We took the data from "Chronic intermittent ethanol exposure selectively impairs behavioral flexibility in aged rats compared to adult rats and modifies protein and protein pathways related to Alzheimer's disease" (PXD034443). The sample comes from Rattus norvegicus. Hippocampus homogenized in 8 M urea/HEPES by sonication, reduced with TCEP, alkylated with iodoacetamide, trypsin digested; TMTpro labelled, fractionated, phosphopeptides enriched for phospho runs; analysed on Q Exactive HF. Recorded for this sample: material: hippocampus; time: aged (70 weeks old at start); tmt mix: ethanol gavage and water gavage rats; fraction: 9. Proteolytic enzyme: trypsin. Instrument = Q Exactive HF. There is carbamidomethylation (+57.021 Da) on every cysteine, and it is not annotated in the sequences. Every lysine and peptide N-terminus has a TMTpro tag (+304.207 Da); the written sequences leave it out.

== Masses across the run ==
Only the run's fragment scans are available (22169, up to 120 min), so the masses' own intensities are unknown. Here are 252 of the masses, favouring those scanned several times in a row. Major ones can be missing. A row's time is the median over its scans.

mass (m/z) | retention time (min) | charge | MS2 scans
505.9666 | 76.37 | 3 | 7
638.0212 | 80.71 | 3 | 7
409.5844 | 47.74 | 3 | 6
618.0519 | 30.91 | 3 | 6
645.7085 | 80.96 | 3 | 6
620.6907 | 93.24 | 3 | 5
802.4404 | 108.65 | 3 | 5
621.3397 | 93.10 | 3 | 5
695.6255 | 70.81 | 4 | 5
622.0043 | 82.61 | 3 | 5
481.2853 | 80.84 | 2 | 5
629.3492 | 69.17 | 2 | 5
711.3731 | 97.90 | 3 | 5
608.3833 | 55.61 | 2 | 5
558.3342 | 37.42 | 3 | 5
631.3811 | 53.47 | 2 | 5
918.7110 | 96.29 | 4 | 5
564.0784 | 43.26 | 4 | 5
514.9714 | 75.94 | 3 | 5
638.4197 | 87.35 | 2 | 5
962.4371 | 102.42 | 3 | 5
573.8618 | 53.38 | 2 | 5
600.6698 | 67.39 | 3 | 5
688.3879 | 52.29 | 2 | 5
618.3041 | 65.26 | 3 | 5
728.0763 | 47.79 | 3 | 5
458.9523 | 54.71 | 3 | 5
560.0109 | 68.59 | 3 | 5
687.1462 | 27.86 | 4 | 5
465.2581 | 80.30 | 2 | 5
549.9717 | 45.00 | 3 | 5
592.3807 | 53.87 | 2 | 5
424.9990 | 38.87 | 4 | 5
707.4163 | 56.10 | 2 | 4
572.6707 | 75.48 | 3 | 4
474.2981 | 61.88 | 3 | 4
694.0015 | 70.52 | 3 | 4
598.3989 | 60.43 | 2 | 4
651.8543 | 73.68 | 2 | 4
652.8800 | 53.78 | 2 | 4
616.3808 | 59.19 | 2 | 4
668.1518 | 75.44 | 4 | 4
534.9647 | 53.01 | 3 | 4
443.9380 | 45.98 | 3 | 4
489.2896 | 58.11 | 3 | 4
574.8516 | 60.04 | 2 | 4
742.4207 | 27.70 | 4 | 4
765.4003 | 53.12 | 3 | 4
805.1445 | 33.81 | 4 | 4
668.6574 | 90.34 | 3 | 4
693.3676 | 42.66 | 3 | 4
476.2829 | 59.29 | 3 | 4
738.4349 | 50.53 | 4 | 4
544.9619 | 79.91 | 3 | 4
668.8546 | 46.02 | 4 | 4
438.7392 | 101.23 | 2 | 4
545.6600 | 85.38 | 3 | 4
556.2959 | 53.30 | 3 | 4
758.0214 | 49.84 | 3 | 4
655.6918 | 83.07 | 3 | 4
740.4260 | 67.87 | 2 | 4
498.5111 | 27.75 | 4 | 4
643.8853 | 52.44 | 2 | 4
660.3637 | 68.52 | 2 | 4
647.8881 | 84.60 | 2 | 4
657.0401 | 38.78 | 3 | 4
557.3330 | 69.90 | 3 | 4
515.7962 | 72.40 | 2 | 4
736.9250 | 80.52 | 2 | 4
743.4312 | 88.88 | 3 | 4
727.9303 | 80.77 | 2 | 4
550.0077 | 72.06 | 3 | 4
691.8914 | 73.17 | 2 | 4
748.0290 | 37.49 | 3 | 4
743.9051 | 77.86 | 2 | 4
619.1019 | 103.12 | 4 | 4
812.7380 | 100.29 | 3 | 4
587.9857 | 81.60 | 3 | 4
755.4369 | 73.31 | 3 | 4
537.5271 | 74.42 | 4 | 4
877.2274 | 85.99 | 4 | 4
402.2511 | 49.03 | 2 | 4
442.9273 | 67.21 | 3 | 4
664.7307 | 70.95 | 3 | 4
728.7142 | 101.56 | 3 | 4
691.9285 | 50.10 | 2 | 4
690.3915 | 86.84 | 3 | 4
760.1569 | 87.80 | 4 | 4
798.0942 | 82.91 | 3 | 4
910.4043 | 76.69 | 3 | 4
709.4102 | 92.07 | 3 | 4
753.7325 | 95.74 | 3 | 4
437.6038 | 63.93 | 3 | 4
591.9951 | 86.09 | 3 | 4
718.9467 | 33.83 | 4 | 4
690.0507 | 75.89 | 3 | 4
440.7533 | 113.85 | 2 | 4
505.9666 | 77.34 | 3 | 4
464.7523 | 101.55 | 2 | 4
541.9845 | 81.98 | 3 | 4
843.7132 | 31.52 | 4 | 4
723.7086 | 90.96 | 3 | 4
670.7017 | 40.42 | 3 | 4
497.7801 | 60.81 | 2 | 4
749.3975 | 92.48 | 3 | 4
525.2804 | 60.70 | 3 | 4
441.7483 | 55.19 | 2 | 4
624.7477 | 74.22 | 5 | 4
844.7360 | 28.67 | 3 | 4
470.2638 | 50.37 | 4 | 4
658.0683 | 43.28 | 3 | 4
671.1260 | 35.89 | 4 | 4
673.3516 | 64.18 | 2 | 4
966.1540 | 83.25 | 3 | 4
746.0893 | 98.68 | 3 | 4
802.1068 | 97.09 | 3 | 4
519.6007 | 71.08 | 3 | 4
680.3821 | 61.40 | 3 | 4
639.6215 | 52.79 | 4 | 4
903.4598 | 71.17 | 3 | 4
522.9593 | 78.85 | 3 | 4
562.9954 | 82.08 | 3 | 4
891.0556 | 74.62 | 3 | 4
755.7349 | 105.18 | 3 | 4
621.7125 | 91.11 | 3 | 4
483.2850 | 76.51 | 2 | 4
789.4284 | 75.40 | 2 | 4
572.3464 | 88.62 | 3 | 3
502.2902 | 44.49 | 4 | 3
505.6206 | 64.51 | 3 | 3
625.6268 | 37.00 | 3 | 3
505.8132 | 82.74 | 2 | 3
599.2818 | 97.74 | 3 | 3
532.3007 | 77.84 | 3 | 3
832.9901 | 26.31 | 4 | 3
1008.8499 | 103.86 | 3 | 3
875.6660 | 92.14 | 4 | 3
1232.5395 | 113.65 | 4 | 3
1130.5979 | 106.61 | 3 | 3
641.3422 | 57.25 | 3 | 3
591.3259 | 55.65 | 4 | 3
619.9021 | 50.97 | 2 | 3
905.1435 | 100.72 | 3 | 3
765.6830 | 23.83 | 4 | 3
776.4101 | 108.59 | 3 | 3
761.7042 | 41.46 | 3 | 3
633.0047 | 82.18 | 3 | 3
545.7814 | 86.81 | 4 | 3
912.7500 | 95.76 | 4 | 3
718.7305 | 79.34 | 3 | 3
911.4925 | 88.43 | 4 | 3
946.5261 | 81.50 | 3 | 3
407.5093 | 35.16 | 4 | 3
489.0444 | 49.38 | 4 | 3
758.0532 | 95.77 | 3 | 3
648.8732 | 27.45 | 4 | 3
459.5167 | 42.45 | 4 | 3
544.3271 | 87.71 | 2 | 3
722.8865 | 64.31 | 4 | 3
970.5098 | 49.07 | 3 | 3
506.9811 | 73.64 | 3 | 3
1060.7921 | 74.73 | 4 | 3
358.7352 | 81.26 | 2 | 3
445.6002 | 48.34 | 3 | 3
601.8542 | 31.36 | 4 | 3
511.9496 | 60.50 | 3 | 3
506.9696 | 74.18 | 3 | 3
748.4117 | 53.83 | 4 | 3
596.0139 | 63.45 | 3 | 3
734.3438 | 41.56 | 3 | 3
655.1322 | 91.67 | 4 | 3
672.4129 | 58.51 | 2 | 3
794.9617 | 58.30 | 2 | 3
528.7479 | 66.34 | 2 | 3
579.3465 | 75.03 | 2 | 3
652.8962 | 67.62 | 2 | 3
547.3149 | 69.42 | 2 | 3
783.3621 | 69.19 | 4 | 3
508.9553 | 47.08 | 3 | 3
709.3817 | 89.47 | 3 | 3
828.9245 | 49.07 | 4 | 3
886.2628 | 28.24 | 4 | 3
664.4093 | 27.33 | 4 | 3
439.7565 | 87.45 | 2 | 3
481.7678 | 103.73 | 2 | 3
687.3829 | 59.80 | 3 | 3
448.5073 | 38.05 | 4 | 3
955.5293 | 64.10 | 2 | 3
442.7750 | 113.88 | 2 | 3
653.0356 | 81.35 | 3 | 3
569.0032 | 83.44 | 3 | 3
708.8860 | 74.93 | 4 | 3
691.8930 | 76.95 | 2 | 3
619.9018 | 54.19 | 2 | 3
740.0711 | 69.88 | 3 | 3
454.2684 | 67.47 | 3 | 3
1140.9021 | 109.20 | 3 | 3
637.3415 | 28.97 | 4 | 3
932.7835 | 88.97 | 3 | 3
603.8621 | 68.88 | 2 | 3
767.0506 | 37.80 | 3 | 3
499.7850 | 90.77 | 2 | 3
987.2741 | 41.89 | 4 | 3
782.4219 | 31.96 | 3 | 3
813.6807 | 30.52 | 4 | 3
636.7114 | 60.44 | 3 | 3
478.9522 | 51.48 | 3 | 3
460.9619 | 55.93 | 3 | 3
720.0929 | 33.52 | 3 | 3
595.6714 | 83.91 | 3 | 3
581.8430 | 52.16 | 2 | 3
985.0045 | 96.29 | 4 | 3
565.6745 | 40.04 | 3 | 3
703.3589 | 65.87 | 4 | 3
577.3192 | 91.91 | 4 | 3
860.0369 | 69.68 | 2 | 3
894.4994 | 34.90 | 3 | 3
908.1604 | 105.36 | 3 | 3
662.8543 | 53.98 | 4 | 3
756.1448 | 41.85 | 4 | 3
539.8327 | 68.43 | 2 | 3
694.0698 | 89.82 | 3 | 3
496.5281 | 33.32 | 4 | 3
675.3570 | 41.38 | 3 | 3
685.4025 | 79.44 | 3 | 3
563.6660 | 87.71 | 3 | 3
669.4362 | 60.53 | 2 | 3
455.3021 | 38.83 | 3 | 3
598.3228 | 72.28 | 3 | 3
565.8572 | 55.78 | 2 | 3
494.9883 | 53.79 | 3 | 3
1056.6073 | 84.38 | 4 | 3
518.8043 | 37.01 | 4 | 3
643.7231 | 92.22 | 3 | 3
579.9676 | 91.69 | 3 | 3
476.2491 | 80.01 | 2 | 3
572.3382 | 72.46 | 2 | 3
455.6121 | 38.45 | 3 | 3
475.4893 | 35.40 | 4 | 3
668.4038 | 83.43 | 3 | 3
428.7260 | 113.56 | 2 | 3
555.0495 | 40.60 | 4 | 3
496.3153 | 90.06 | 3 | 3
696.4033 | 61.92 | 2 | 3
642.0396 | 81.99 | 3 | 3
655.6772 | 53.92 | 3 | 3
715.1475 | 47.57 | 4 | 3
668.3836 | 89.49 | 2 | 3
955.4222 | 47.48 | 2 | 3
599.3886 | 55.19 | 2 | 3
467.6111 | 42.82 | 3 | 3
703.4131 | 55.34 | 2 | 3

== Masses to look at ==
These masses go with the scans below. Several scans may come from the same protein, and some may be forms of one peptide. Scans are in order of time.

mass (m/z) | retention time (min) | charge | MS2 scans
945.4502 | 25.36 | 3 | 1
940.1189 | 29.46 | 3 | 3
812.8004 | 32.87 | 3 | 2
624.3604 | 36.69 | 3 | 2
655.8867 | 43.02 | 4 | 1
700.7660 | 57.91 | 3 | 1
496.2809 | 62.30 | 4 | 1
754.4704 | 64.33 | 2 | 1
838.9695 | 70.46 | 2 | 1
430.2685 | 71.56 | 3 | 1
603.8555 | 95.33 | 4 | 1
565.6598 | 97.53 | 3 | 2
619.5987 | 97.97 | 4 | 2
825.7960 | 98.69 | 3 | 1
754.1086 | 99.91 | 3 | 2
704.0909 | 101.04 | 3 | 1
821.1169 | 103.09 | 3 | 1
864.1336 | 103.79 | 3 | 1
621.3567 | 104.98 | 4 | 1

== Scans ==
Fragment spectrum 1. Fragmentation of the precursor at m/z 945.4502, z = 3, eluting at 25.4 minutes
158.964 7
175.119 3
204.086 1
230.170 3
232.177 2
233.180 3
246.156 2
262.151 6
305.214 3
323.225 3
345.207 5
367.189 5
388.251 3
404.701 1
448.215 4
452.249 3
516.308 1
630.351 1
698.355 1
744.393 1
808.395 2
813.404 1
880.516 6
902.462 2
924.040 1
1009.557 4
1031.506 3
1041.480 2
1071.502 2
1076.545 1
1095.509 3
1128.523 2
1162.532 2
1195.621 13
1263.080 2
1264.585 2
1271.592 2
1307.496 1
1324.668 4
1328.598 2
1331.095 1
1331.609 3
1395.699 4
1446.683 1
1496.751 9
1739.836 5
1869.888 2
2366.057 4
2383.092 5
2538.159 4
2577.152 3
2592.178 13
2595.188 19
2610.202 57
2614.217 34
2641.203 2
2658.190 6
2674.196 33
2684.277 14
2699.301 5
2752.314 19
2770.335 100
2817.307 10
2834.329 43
Peptide call: M[+15.9949]QNNSAENETAEGEEKGESR
Confidence: firm
Also possible: none found
From: Non-muscle caldesmon (Cald1, Q62736)
Fragment annotation: {"y1": 175.119, "y2": 262.151, "intact tag": 305.214, "y4": 448.215, "b1": 452.249, "b2-CH4SO": 516.308, "b3-CH4SO": 630.351, "y10²⁺": 698.355, "b4-CH4SO": 744.393, "b4": 808.395, "y12²⁺": 813.404, "y5": 880.516, "b6-CH4SO": 902.462, "y6": 1009.557, "b7-CH4SO": 1031.506, "b7": 1095.509, "y8": 1195.621, "y9": 1324.668, "y10": 1395.699, "b11-CH4SO": 1446.683, "y11": 1496.751, "y13": 1739.836, "y19-NH3": 2366.057, "y19": 2383.092, "parent": 2834.329}

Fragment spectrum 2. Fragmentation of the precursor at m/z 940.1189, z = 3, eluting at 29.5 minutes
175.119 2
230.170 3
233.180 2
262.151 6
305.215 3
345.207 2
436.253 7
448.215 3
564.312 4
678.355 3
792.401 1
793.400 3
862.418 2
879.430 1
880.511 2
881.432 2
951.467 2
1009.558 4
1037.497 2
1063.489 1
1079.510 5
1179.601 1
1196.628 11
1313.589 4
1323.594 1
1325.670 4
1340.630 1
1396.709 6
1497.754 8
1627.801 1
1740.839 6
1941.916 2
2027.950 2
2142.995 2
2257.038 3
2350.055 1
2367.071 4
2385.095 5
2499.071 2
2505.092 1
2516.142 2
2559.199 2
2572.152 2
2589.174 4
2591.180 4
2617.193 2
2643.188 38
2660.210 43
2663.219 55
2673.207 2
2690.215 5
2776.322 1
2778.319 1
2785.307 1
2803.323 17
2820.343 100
Compared with scan 1, this peptide measures about 15.99 Da lighter. Shared peaks include scan 1's y1, y2, y4, y5 and y6. Moved by the same mass: that scan's b1 to 436.253, b4 to 792.401, b7 to 1079.510.
Peptide call: MQNNSAENETAEGEEKGESR
Confidence: good
Also possible: none found
From: Non-muscle caldesmon (Cald1, Q62736)
Fragment annotation: {"y1": 175.119, "y2": 262.151, "intact tag": 305.215, "b1": 436.253, "y4": 448.215, "b2": 564.312, "b3": 678.355, "b4": 792.401, "b5": 879.430, "y5": 880.511, "y6": 1009.558, "b7": 1079.510}

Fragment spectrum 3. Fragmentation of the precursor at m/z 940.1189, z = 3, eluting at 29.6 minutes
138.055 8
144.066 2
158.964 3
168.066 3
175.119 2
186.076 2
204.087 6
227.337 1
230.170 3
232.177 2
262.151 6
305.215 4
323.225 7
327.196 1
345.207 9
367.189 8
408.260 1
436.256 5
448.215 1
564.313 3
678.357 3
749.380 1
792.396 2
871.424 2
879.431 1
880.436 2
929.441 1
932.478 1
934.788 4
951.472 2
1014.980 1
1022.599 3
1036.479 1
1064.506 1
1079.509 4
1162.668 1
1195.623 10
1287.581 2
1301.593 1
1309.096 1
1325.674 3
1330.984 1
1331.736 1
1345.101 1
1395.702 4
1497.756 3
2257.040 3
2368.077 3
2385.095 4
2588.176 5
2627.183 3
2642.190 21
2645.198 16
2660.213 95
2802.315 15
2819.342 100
The same precursor as scan 2 and at about the same time. Recurring here: that scan's b2, b3, b4, b5, b7, y1, y2 and y4.
Peptide call: MQNNSAENETAEGEEKGESR
Confidence: good
Also possible: none found
From: Non-muscle caldesmon (Cald1, Q62736)
Fragment annotation: {"y1": 175.119, "y2": 262.151, "intact tag": 305.215, "a1": 408.260, "b1": 436.256, "y4": 448.215, "b2": 564.313, "b3": 678.357, "b4": 792.396, "b5": 879.431, "b7": 1079.509, "y8": 1195.623, "y10": 1395.702, "b19-NH3": 2627.183}

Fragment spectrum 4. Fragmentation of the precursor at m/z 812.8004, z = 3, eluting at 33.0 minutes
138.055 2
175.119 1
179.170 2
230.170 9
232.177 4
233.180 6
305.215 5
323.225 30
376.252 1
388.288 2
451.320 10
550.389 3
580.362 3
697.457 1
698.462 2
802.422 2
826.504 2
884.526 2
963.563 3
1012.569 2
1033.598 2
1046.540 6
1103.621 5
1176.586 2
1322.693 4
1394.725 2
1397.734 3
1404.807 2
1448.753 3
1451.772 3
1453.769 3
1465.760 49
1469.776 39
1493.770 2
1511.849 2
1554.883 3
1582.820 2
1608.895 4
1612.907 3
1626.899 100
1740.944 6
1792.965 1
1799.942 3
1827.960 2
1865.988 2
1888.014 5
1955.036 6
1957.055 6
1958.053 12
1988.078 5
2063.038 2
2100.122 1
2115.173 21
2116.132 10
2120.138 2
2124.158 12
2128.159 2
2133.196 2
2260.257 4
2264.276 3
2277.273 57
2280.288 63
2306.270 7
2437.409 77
Peptide call: unidentified

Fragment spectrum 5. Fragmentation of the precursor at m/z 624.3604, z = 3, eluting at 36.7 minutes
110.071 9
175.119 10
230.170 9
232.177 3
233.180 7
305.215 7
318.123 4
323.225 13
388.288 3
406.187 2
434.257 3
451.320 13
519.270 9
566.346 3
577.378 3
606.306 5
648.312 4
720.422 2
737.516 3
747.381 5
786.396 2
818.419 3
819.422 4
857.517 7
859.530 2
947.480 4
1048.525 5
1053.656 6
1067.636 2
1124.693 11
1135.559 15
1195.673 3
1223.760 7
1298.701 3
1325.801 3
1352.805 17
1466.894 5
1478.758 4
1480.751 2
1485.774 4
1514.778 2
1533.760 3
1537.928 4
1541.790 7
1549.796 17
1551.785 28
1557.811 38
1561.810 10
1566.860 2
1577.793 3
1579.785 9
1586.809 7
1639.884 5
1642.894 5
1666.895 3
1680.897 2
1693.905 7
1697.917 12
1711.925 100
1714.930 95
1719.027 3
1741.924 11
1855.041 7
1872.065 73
Peptide call: KSTQAVELACR
Confidence: good
Also possible: none found
From: Ataxin-10 (Atxn10, Q9ER24)
Fragment annotation: {"y1": 175.119, "intact tag": 305.215, "y2-NH3": 318.123, "y3": 406.187, "y4": 519.270, "y5": 648.312, "b1": 737.516, "y6": 747.381, "y7": 818.419, "b4": 1053.656, "b5": 1124.693, "b6": 1223.760, "b7": 1352.805}

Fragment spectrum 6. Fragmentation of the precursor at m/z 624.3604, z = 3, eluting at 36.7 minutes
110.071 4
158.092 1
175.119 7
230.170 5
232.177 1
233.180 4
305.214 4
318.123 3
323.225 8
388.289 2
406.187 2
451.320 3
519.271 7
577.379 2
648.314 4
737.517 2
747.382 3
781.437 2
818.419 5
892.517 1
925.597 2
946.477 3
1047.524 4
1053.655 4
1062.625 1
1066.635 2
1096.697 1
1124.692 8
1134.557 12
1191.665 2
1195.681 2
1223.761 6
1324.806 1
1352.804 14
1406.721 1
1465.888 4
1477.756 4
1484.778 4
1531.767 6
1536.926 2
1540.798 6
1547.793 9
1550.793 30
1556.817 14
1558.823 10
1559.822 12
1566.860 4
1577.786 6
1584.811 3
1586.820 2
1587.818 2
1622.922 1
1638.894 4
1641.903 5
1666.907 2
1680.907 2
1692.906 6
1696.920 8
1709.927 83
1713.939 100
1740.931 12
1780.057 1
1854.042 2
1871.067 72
Same precursor as scan 5 and at about the same time. Recurring here: scan 5's b6, b7, y1, y3, y4, y5, y6 and y7.
Peptide call: KSTQAVELACR
Confidence: firm
Also possible: none found
From: Ataxin-10 (Atxn10, Q9ER24)
Fragment annotation: {"y1-NH3": 158.092, "y1": 175.119, "intact tag": 305.214, "y2-NH3": 318.123, "y3": 406.187, "y4": 519.271, "y5": 648.314, "b1": 737.517, "y6": 747.382, "y7": 818.419, "b3": 925.597, "y8": 946.477, "y9": 1047.524, "b4": 1053.655, "a5": 1096.697, "b5": 1124.692, "y10": 1134.557, "b6": 1223.761, "a7": 1324.806, "b7": 1352.804, "b8": 1465.888, "b9": 1536.926, "parent": 1871.067}

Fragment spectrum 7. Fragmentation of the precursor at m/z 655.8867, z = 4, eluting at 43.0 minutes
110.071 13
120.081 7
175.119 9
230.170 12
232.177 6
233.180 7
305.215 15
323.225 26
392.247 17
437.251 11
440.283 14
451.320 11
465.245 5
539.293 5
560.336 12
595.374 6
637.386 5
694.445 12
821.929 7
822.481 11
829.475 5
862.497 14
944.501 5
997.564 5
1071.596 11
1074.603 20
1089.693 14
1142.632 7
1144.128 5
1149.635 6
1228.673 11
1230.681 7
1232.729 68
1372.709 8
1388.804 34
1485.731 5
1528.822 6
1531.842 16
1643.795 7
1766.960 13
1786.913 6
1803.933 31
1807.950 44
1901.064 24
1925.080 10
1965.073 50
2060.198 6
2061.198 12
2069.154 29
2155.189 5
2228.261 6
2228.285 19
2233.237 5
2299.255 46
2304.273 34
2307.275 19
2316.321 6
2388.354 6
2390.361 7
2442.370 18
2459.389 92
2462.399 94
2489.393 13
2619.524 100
Peptide call: SPAPKPSDLRPGDVSGK
Confidence: firm
Also possible: none found
From: Non-muscle caldesmon (Cald1, Q62736)
Fragment annotation: {"intact tag": 305.215, "b1": 392.247, "y1": 451.320, "b3": 560.336, "y3": 595.374, "b7²⁺": 637.386, "y4": 694.445, "b5": 1089.693, "y9": 1232.729, "b8": 1388.804, "y12": 1531.842, "y14": 2061.198}

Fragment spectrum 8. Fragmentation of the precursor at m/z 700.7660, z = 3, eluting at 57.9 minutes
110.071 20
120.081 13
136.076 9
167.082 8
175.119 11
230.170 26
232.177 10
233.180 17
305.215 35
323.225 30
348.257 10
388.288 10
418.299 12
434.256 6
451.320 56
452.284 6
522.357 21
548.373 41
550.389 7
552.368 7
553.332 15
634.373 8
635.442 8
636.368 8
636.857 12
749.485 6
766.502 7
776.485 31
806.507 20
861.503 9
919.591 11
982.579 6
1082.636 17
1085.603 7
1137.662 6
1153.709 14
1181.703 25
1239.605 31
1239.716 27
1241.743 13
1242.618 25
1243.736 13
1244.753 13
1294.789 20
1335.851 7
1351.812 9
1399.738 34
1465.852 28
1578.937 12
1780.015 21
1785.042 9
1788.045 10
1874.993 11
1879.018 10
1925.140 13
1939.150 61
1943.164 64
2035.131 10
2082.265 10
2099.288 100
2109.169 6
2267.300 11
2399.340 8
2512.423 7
Peptide call: EKESVLGNLAK
Confidence: firm
Also possible: none found
From: alanine transaminase (Gpt2, Q7TP13)
Fragment annotation: {"intact tag": 305.215, "b1": 434.256, "y1": 451.320, "y2": 522.357, "y3": 635.442, "y4": 749.485, "y5": 806.507, "y6": 919.591, "b4": 1082.636, "a5": 1153.709, "b5": 1181.703, "b6": 1294.789, "b7": 1351.812, "b8": 1465.852, "b9": 1578.937}

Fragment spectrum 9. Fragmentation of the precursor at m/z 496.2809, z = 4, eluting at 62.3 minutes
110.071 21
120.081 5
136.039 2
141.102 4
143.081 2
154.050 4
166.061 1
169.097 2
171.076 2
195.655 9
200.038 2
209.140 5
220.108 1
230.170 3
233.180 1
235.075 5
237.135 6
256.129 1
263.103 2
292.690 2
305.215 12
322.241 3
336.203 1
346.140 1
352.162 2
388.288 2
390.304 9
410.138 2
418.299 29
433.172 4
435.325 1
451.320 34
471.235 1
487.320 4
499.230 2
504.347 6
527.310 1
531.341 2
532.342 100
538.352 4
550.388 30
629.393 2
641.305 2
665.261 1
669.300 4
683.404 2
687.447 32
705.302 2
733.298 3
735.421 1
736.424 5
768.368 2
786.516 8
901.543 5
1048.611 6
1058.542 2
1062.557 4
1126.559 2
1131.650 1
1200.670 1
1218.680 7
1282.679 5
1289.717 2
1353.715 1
Peptide call: INPASM[+15.9949]FDVHVK
Confidence: tentative
Also possible: none found
From: a variant or close relative of Glycogen phosphorylase, brain form (Pygb, P53534), if the peptide is right
Fragment annotation: {"Imm-H": 110.071, "Imm-F": 120.081, "int. PA-CO": 141.102, "int. PA": 169.097, "int. VH-CO": 209.140, "int. SM[+15.9949]": 235.075, "int. VH": 237.135, "int. PAS": 256.129, "int. FD": 263.103, "intact tag": 305.215, "int. VHV": 336.203, "int. DVH": 352.162, "a1": 390.304, "int. M[+15.9949]FD": 410.138, "b1": 418.299, "y1": 451.320, "int. FDVH": 499.230, "a2": 504.347, "b2": 532.342, "y2": 550.388, "b3": 629.393, "int. PASM[+15.9949]FD": 665.261, "b4-NH3": 683.404, "y3": 687.447, "y4": 786.516, "y5": 901.543, "y6": 1048.611, "y7-CH4SO": 1131.650, "y8-CH4SO": 1218.680, "y8": 1282.679, "y9-CH4SO": 1289.717, "y9": 1353.715}

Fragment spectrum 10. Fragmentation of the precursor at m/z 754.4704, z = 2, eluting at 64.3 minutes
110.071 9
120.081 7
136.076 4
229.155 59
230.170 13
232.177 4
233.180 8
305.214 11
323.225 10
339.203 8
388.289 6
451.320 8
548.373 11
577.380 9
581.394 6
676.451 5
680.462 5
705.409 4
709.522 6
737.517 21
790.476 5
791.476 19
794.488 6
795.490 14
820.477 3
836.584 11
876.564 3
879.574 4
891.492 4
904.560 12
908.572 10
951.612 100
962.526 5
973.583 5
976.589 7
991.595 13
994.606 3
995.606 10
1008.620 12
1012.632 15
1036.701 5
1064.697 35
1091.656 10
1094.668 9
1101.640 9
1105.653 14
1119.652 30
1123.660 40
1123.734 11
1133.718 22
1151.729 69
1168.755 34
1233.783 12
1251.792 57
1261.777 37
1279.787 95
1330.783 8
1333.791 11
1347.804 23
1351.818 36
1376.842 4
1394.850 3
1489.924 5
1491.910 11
Peptide call: KVDLSQPL
Confidence: firm
Also possible: none found
From: Thiosulfate sulfurtransferase (Tst, P24329)
Fragment annotation: {"y2": 229.155, "intact tag": 305.214, "y3-H2O": 339.203, "a1": 709.522, "b1": 737.517, "b2": 836.584, "b3": 951.612, "a4": 1036.701, "b4": 1064.697, "a5": 1123.734, "b5-H2O": 1133.718, "b5": 1151.729, "a6": 1251.792, "b6-H2O": 1261.777, "b6": 1279.787, "b7": 1376.842}

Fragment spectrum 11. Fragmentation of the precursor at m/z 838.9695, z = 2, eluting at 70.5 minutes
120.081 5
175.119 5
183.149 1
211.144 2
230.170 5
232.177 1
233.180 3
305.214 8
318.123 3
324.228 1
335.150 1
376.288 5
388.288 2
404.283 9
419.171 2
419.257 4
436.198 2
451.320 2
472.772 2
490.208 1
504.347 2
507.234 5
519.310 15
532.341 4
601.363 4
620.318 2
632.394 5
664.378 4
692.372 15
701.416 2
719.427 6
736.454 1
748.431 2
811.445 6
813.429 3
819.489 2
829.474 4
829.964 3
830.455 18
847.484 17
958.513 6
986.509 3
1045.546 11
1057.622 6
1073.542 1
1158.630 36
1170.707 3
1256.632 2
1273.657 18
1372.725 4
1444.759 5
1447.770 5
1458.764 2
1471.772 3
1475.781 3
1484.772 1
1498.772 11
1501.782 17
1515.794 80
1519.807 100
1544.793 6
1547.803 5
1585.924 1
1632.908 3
Peptide call: VDLSQPLIATCR
Confidence: firm
Also possible: none found
From: Thiosulfate sulfurtransferase (Tst, P24329)
Fragment annotation: {"y1": 175.119, "intact tag": 305.214, "y2-NH3": 318.123, "int. PLI": 324.228, "y2": 335.150, "a1": 376.288, "b1": 404.283, "y3-NH3": 419.171, "y3": 436.198, "y4-NH3": 490.208, "y4": 507.234, "b2": 519.310, "y5": 620.318, "b3": 632.394, "b4-H2O": 701.416, "b4": 719.427, "y7-NH3": 813.429, "a5": 819.489, "b5-H2O": 829.474, "parent-H2O²⁺": 829.964, "y7": 830.455, "b5": 847.484, "y8": 958.513, "y9": 1045.546, "b7": 1057.622, "y10": 1158.630, "b8": 1170.707, "y11-NH3": 1256.632, "y11": 1273.657}

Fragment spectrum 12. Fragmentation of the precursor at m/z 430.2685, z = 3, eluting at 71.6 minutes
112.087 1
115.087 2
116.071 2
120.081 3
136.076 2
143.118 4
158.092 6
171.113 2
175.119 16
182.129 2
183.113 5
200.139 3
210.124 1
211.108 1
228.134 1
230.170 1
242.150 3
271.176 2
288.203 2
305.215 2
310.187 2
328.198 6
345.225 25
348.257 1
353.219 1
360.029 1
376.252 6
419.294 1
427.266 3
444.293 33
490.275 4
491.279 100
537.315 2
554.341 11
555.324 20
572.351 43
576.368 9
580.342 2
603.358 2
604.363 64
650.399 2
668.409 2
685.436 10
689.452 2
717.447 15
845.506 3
Peptide call: ADILQVGLR
Confidence: firm
Also possible: none found
From: Polyadenylate-binding protein-interacting protein 1 (Paip1, A0A0G2JVP5)
Fragment annotation: {"Imm-R-NH3": 112.087, "int. GL-CO": 143.118, "y1-NH3": 158.092, "int. GL": 171.113, "y1": 175.119, "int. QV-CO": 200.139, "int. QV": 228.134, "int. LQ": 242.150, "y2-NH3": 271.176, "y2": 288.203, "intact tag": 305.215, "y3-NH3": 328.198, "y3": 345.225, "a1": 348.257, "b1": 376.252, "y4-NH3": 427.266, "y4": 444.293, "b2": 491.279, "y5-NH3": 555.324, "y5": 572.351, "a3": 576.368, "b3": 604.363, "y6-NH3": 668.409, "y6": 685.436, "a4": 689.452, "b4": 717.447, "b5": 845.506}

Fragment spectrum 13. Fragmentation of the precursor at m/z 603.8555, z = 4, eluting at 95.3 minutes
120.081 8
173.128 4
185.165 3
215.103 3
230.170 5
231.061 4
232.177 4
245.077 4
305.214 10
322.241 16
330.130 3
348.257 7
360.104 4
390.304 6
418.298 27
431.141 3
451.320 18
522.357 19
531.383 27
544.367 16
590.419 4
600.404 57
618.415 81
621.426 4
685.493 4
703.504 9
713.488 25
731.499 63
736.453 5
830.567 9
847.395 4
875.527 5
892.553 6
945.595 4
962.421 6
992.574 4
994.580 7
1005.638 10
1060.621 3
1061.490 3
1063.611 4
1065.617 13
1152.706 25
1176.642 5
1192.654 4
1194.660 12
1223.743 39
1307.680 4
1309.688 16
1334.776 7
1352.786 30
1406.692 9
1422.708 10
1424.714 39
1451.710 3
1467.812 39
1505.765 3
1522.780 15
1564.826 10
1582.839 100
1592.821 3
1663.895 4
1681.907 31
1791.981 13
Peptide call: LLSLVDDEAFIRDVAK
Confidence: firm
Also possible: none found
From: Glycogen phosphorylase, brain form (Pygb, P53534)
Fragment annotation: {"Imm-F": 120.081, "int. VD": 215.103, "int. DD": 231.061, "int. DE": 245.077, "intact tag": 305.214, "int. VDD": 330.130, "int. DDE": 360.104, "a1": 390.304, "b1": 418.298, "int. DDEA": 431.141, "y1": 451.320, "y2": 522.357, "b2": 531.383, "a3": 590.419, "b3-H2O": 600.404, "b3": 618.415, "y3": 621.426, "a4": 703.504, "b4-H2O": 713.488, "b4": 731.499, "y4": 736.453, "b5": 830.567, "y5-NH3": 875.527, "y5": 892.553, "b6": 945.595, "y6": 1005.638, "b7": 1060.621, "y7": 1152.706, "y8": 1223.743, "y9-H2O": 1334.776, "y9": 1352.786, "y10": 1467.812, "y11-H2O": 1564.826, "y11": 1582.839, "y12-H2O": 1663.895, "y12": 1681.907, "b13": 1791.981}

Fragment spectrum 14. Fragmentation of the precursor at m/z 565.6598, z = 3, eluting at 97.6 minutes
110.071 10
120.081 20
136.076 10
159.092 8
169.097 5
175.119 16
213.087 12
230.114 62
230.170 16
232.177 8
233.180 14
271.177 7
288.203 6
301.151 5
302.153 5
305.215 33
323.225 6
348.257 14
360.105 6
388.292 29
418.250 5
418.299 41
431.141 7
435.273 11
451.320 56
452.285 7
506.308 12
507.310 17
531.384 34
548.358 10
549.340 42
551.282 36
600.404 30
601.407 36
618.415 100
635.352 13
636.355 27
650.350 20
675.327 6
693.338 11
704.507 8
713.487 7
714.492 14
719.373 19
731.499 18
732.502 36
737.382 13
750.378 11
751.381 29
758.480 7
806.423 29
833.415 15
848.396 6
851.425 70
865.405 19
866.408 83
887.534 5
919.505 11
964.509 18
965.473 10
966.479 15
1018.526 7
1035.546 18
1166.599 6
Compared with scan 13, the neutral mass is about 717.44 Da lighter. Recurring here: that scan's b1, b2, b3 and b4. Moved by the same mass: scan 13's y5 to 175.119 (y1 here), y6 to 288.203 (y2 here), y7 to 435.273 (y3 here), y8 to 506.308 (y4 here), y9 to 635.352 (y5 here).
Peptide call: LLSLVDDEAFIR
Confidence: firm
Also possible: none found
From: Glycogen phosphorylase, brain form (Pygb, P53534)
Fragment annotation: {"Imm-F": 120.081, "y1": 175.119, "y2-NH3": 271.177, "y2": 288.203, "intact tag": 305.215, "int. DDE": 360.105, "b1": 418.299, "int. DDEA": 431.141, "y3": 435.273, "y4": 506.308, "b2": 531.384, "b3-H2O": 600.404, "b3": 618.415, "y5": 635.352, "b4-H2O": 713.487, "b4": 731.499, "y6": 750.378, "y7": 865.405}

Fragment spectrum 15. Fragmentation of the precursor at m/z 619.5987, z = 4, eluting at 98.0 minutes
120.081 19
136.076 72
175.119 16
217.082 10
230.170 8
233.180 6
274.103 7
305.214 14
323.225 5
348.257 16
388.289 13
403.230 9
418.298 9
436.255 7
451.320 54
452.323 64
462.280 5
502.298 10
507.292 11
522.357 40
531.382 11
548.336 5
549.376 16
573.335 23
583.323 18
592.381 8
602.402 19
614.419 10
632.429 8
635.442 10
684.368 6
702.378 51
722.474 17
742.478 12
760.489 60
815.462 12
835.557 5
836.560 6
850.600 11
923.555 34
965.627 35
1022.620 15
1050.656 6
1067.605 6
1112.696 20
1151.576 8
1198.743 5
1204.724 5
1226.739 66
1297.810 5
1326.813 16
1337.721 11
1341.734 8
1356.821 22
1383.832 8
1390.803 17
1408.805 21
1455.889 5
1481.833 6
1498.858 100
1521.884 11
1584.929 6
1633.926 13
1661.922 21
Peptide call: LKDFNVGDYIEAVLDR
Confidence: firm
Also possible: none found
From: Glycogen phosphorylase, brain form (Pygb, P53534)
Fragment annotation: {"Imm-F": 120.081, "Imm-Y": 136.076, "y1": 175.119, "intact tag": 305.214, "y3": 403.230, "b1": 418.298, "y4": 502.298, "b4-NH3²⁺": 548.336, "y5": 573.335, "y6-H2O": 684.368, "y6": 702.378, "y7": 815.462, "b2": 850.600, "b3": 965.627, "b4": 1112.696, "a5": 1198.743, "b5": 1226.739}

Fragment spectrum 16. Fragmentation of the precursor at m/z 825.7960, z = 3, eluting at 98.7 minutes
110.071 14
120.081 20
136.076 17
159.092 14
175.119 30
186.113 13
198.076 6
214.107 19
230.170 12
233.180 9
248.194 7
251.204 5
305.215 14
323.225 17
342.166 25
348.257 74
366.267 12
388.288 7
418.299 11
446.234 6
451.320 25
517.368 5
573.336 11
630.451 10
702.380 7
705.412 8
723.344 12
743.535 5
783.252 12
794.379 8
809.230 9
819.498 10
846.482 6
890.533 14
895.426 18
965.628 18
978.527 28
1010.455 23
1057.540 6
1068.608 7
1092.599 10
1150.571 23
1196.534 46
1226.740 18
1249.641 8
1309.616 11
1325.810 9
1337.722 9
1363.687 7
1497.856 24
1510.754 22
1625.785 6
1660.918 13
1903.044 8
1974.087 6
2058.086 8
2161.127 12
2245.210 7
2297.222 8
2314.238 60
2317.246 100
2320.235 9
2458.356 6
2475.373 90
Same neutral mass as scan 15, in a different charge state. Recurring here: that scan's b1, b3, b5, y1, y5 and y6.
Peptide call: LKDFNVGDYIEAVLDR
Confidence: firm
Also possible: none found
From: Glycogen phosphorylase, brain form (Pygb, P53534)
Fragment annotation: {"Imm-F": 120.081, "Imm-Y": 136.076, "y1": 175.119, "intact tag": 305.215, "b1": 418.299, "y5": 573.336, "y6": 702.380, "b3": 965.628, "y8": 978.527, "y10": 1150.571, "b5": 1226.740, "y11": 1249.641, "b6": 1325.810, "y12": 1363.687, "b8": 1497.856, "y13": 1510.754, "y14": 1625.785, "b9": 1660.918, "b11": 1903.044, "b12": 1974.087, "y15": 2058.086, "parent": 2475.373}

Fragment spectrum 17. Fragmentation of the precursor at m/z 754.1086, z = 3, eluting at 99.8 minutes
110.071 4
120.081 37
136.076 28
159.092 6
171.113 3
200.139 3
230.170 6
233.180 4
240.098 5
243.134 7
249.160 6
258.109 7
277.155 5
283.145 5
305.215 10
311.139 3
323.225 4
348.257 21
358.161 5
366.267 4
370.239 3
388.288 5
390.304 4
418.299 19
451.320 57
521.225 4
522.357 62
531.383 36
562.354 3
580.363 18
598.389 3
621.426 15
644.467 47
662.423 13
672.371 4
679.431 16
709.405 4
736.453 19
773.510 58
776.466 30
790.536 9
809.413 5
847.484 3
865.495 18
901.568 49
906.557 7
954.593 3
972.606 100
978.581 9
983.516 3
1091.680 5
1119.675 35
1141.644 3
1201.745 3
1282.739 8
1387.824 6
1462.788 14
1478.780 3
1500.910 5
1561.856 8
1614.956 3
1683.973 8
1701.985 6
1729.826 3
Peptide call: ILLEQAFYLEDVAK
Confidence: firm
Also possible: none found
From: LMBR1 domain containing 2 (Lmbrd2, D3ZUP8)
Fragment annotation: {"Imm-F": 120.081, "Imm-Y": 136.076, "int. VA": 171.113, "int. EQ-H2O": 240.098, "int. LE": 243.134, "int. YL-CO": 249.160, "int. EQ": 258.109, "int. YL": 277.155, "int. FY-CO": 283.145, "intact tag": 305.215, "int. FY": 311.139, "int. LED": 358.161, "a1": 390.304, "b1": 418.299, "y1": 451.320, "int. YLED": 521.225, "y2": 522.357, "b2": 531.383, "y3": 621.426, "b3": 644.467, "y4": 736.453, "b4": 773.510, "y5-H2O": 847.484, "y5": 865.495, "b5": 901.568, "b6-H2O": 954.593, "b6": 972.606, "y6": 978.581, "a7": 1091.680, "b7": 1119.675, "y7": 1141.644, "b8": 1282.739}

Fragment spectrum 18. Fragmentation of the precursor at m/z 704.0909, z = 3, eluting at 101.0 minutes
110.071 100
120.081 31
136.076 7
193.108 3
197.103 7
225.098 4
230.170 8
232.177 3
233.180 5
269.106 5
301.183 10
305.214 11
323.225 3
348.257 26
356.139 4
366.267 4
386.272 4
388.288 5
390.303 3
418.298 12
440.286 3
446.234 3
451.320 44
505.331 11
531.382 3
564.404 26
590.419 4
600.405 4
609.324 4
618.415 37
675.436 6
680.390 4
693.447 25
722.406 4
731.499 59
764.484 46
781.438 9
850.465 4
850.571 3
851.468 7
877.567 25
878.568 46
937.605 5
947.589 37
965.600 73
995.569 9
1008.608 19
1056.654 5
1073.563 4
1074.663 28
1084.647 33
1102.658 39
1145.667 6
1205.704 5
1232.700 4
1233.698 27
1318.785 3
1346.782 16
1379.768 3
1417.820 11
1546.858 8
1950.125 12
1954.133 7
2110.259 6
Peptide call: LSLIFSHMLAEIK
Confidence: tentative
Also possible: LSLIFSHMLAELK [tentative]
Mass alone cannot separate the I and L versions.
From: E3 ubiquitin-protein ligase CBL-B (Cblb, Q8K4S7)
Fragment annotation for the leading candidate: {"Imm-H": 110.071, "Imm-F": 120.081, "int. SH-CO": 197.103, "int. SH": 225.098, "int. HM": 269.106, "intact tag": 305.214, "int. SHM": 356.139, "a1": 390.303, "b1": 418.298, "y1": 451.320, "b2": 505.331, "y2": 564.404, "a3": 590.419, "b3-H2O": 600.405, "b3": 618.415, "y3-H2O": 675.436, "y3": 693.447, "b4": 731.499, "y4": 764.484, "a5": 850.571, "y5": 877.567, "b5": 878.568, "a6": 937.605, "b6-H2O": 947.589, "b6": 965.600, "y6": 1008.608, "a7": 1074.663, "b7-H2O": 1084.647, "b7": 1102.658, "y7": 1145.667, "a8": 1205.704, "y8": 1232.700, "b8": 1233.698, "a9": 1318.785, "b9": 1346.782, "y9": 1379.768, "b10": 1417.820, "b11": 1546.858, "parent": 2110.259}

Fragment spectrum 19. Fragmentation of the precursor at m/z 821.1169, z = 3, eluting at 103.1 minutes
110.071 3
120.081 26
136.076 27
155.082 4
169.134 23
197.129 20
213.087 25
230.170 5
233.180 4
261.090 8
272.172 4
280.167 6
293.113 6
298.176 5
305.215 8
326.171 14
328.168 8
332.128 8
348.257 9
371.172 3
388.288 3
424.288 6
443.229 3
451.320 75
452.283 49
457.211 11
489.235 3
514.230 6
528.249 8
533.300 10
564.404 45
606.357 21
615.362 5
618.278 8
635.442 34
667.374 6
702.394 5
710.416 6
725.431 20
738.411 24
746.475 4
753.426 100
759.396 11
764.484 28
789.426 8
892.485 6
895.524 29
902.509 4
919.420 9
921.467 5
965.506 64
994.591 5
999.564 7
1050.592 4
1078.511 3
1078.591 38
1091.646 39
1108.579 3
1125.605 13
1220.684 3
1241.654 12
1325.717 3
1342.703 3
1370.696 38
Peptide call: FPGFPDLYEPVMEAIK
Confidence: firm
Also possible: none found
From: ubiquitinyl hydrolase 1 (Usp35, F1M8S4)
Fragment annotation: {"Imm-F": 120.081, "Imm-Y": 136.076, "int. PG": 155.082, "int. PV-CO": 169.134, "int. PV": 197.129, "int. PD": 213.087, "int. ME": 261.090, "int. YE": 293.113, "intact tag": 305.215, "int. PDL": 326.171, "int. PVM": 328.168, "int. MEA": 332.128, "a1": 424.288, "y1": 451.320, "b1": 452.283, "int. EPVM": 457.211, "int. PDLY": 489.235, "int. PGFPD": 514.230, "int. PVMEA": 528.249, "y2": 564.404, "b3": 606.357, "int. PDLYE": 618.278, "y3": 635.442, "a4": 725.431, "y4-H2O": 746.475, "b4": 753.426, "y4": 764.484, "y5": 895.524, "b6": 965.506, "y6": 994.591, "a7": 1050.592, "b7": 1078.591, "y7": 1091.646, "y8": 1220.684, "b8": 1241.654, "a9": 1342.703, "b9": 1370.696}

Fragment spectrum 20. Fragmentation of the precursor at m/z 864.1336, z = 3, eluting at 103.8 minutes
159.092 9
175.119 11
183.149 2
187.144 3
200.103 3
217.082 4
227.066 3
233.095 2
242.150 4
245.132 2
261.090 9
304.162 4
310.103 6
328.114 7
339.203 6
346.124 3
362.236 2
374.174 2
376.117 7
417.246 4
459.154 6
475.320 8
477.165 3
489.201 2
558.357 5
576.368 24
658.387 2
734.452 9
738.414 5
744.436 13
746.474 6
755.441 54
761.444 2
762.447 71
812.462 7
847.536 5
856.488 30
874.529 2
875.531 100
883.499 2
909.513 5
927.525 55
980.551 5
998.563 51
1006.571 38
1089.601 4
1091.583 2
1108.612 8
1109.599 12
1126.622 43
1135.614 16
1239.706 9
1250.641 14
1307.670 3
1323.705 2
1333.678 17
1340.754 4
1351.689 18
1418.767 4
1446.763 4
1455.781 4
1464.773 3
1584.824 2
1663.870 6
Peptide call: GLTWLMEDTLQAATPLQIER
Confidence: firm
Also possible: none found
From: 1-phosphatidylinositol 4,5-bisphosphate phosphodiesterase gamma-1 (Plcg1, P10686)
Fragment annotation: {"Imm-W": 159.092, "y1": 175.119, "int. QA": 200.103, "int. DT": 217.082, "int. ME-CO": 233.095, "int. LQ": 242.150, "int. LM": 245.132, "int. ME": 261.090, "y2": 304.162, "int. EDT-H2O": 328.114, "int. PLQ": 339.203, "int. EDT": 346.124, "b1": 362.236, "int. LME": 374.174, "int. MED": 376.117, "y3": 417.246, "b2": 475.320, "int. MEDT": 477.165, "int. LMED": 489.201, "b3-H2O": 558.357, "b3": 576.368, "y5": 658.387, "a4": 734.452, "y6-NH3": 738.414, "b4-H2O": 744.436, "y6": 755.441, "b4": 762.447, "a5": 847.536, "y7": 856.488, "b5": 875.531, "y8-H2O": 909.513, "y8": 927.525, "y9-H2O": 980.551, "y9": 998.563, "b6": 1006.571, "y10-H2O": 1108.612, "y10-NH3": 1109.599, "y10": 1126.622, "b7": 1135.614, "y11": 1239.706, "b8": 1250.641, "b9-H2O": 1333.678, "y12": 1340.754, "b9": 1351.689, "b10-H2O": 1446.763, "y13": 1455.781, "b10": 1464.773, "y14": 1584.824, "b12": 1663.870}

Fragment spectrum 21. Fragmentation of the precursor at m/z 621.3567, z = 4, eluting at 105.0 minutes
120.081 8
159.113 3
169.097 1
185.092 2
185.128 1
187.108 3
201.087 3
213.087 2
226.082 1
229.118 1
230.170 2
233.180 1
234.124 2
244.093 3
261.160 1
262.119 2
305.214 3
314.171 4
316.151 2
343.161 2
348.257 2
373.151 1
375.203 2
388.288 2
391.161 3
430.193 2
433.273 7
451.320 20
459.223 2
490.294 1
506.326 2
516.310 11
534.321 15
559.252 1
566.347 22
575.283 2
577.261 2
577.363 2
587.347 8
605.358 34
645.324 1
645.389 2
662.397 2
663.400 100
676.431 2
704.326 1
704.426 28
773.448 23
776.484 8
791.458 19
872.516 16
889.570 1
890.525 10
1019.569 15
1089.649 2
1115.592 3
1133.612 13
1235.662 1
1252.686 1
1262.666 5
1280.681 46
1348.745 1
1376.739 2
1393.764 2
Peptide call: QTAVSVENFIAELLPDK
Confidence: firm
Also possible: none found
From: Protein PRRC1 (Prrc1, Q3T1I4)
Fragment annotation: {"Imm-F": 120.081, "int. VS-CO": 159.113, "int. VS-H2O": 169.097, "int. PD-CO": 185.092, "int. IA": 185.128, "int. VS": 187.108, "int. AE": 201.087, "int. PD": 213.087, "int. EN-H2O": 226.082, "int. VE": 229.118, "int. NF-CO": 234.124, "int. EN": 244.093, "int. FI": 261.160, "int. NF": 262.119, "intact tag": 305.214, "int. IAE": 314.171, "int. SVE": 316.151, "int. VEN": 343.161, "int. ENF-H2O": 373.151, "int. NFI": 375.203, "int. ENF": 391.161, "int. SVEN": 430.193, "b1": 433.273, "y1": 451.320, "a2": 506.326, "b2-H2O": 516.310, "b2": 534.321, "y2": 566.347, "a3": 577.363, "b3-H2O": 587.347, "b3": 605.358, "y3-H2O": 645.389, "y3": 663.400, "a4": 676.431, "b4": 704.426, "b5-H2O": 773.448, "y4": 776.484, "b5": 791.458, "b6-H2O": 872.516, "y5": 889.570, "b6": 890.525, "b7": 1019.569, "y7": 1089.649, "b8-H2O": 1115.592, "b8": 1133.612, "a9": 1252.686, "b9-H2O": 1262.666, "b9": 1280.681, "b10-NH3": 1376.739, "b10": 1393.764}

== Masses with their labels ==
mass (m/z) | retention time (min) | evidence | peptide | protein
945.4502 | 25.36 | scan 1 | M[+15.9949]QNNSAENETAEGEEKGESR | Cald1
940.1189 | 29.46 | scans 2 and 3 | MQNNSAENETAEGEEKGESR | Cald1
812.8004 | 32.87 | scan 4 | not assigned | -
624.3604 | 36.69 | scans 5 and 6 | KSTQAVELACR | Atxn10
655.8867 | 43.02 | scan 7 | SPAPKPSDLRPGDVSGK | Cald1
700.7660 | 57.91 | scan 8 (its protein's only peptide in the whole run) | EKESVLGNLAK | Gpt2 (rests on one peptide)
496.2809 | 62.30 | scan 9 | INPASM[+15.9949]FDVHVK (uncertain) | a variant or close relative of Pygb, if the peptide is right
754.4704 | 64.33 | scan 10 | KVDLSQPL | Tst
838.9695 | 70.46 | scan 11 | VDLSQPLIATCR | Tst
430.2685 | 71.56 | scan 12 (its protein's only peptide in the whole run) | ADILQVGLR | Paip1 (rests on one peptide)
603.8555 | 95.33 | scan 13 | LLSLVDDEAFIRDVAK | Pygb
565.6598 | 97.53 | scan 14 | LLSLVDDEAFIR | Pygb
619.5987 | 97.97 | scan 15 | LKDFNVGDYIEAVLDR | Pygb
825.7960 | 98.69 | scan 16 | LKDFNVGDYIEAVLDR | Pygb
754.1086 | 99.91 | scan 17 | ILLEQAFYLEDVAK | Lmbrd2
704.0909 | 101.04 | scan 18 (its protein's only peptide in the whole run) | LSLIFSHMLAEIK (I or L uncertain) | Cblb (rests on one peptide)
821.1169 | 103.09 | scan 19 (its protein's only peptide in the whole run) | FPGFPDLYEPVMEAIK | Usp35 (rests on one peptide)
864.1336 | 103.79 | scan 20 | GLTWLMEDTLQAATPLQIER | Plcg1
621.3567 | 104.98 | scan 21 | QTAVSVENFIAELLPDK | Prrc1

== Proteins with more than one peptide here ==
- Scans 1, 2, 3 and 7: 2 peptides of Non-muscle caldesmon (Cald1, Q62736). These scans cover residues 131-150 and 497-513 of its 531 residues.
- Scans 10 and 11: 2 peptides of Thiosulfate sulfurtransferase (Tst, P24329). These scans cover residues 237-249 of its 297 residues.
- Scans 13, 14, 15 and 16: 3 peptides of Glycogen phosphorylase, brain form (Pygb, P53534). These scans cover residues 255-270 and 522-537 of its 838 residues. Scan 9 may belong here too.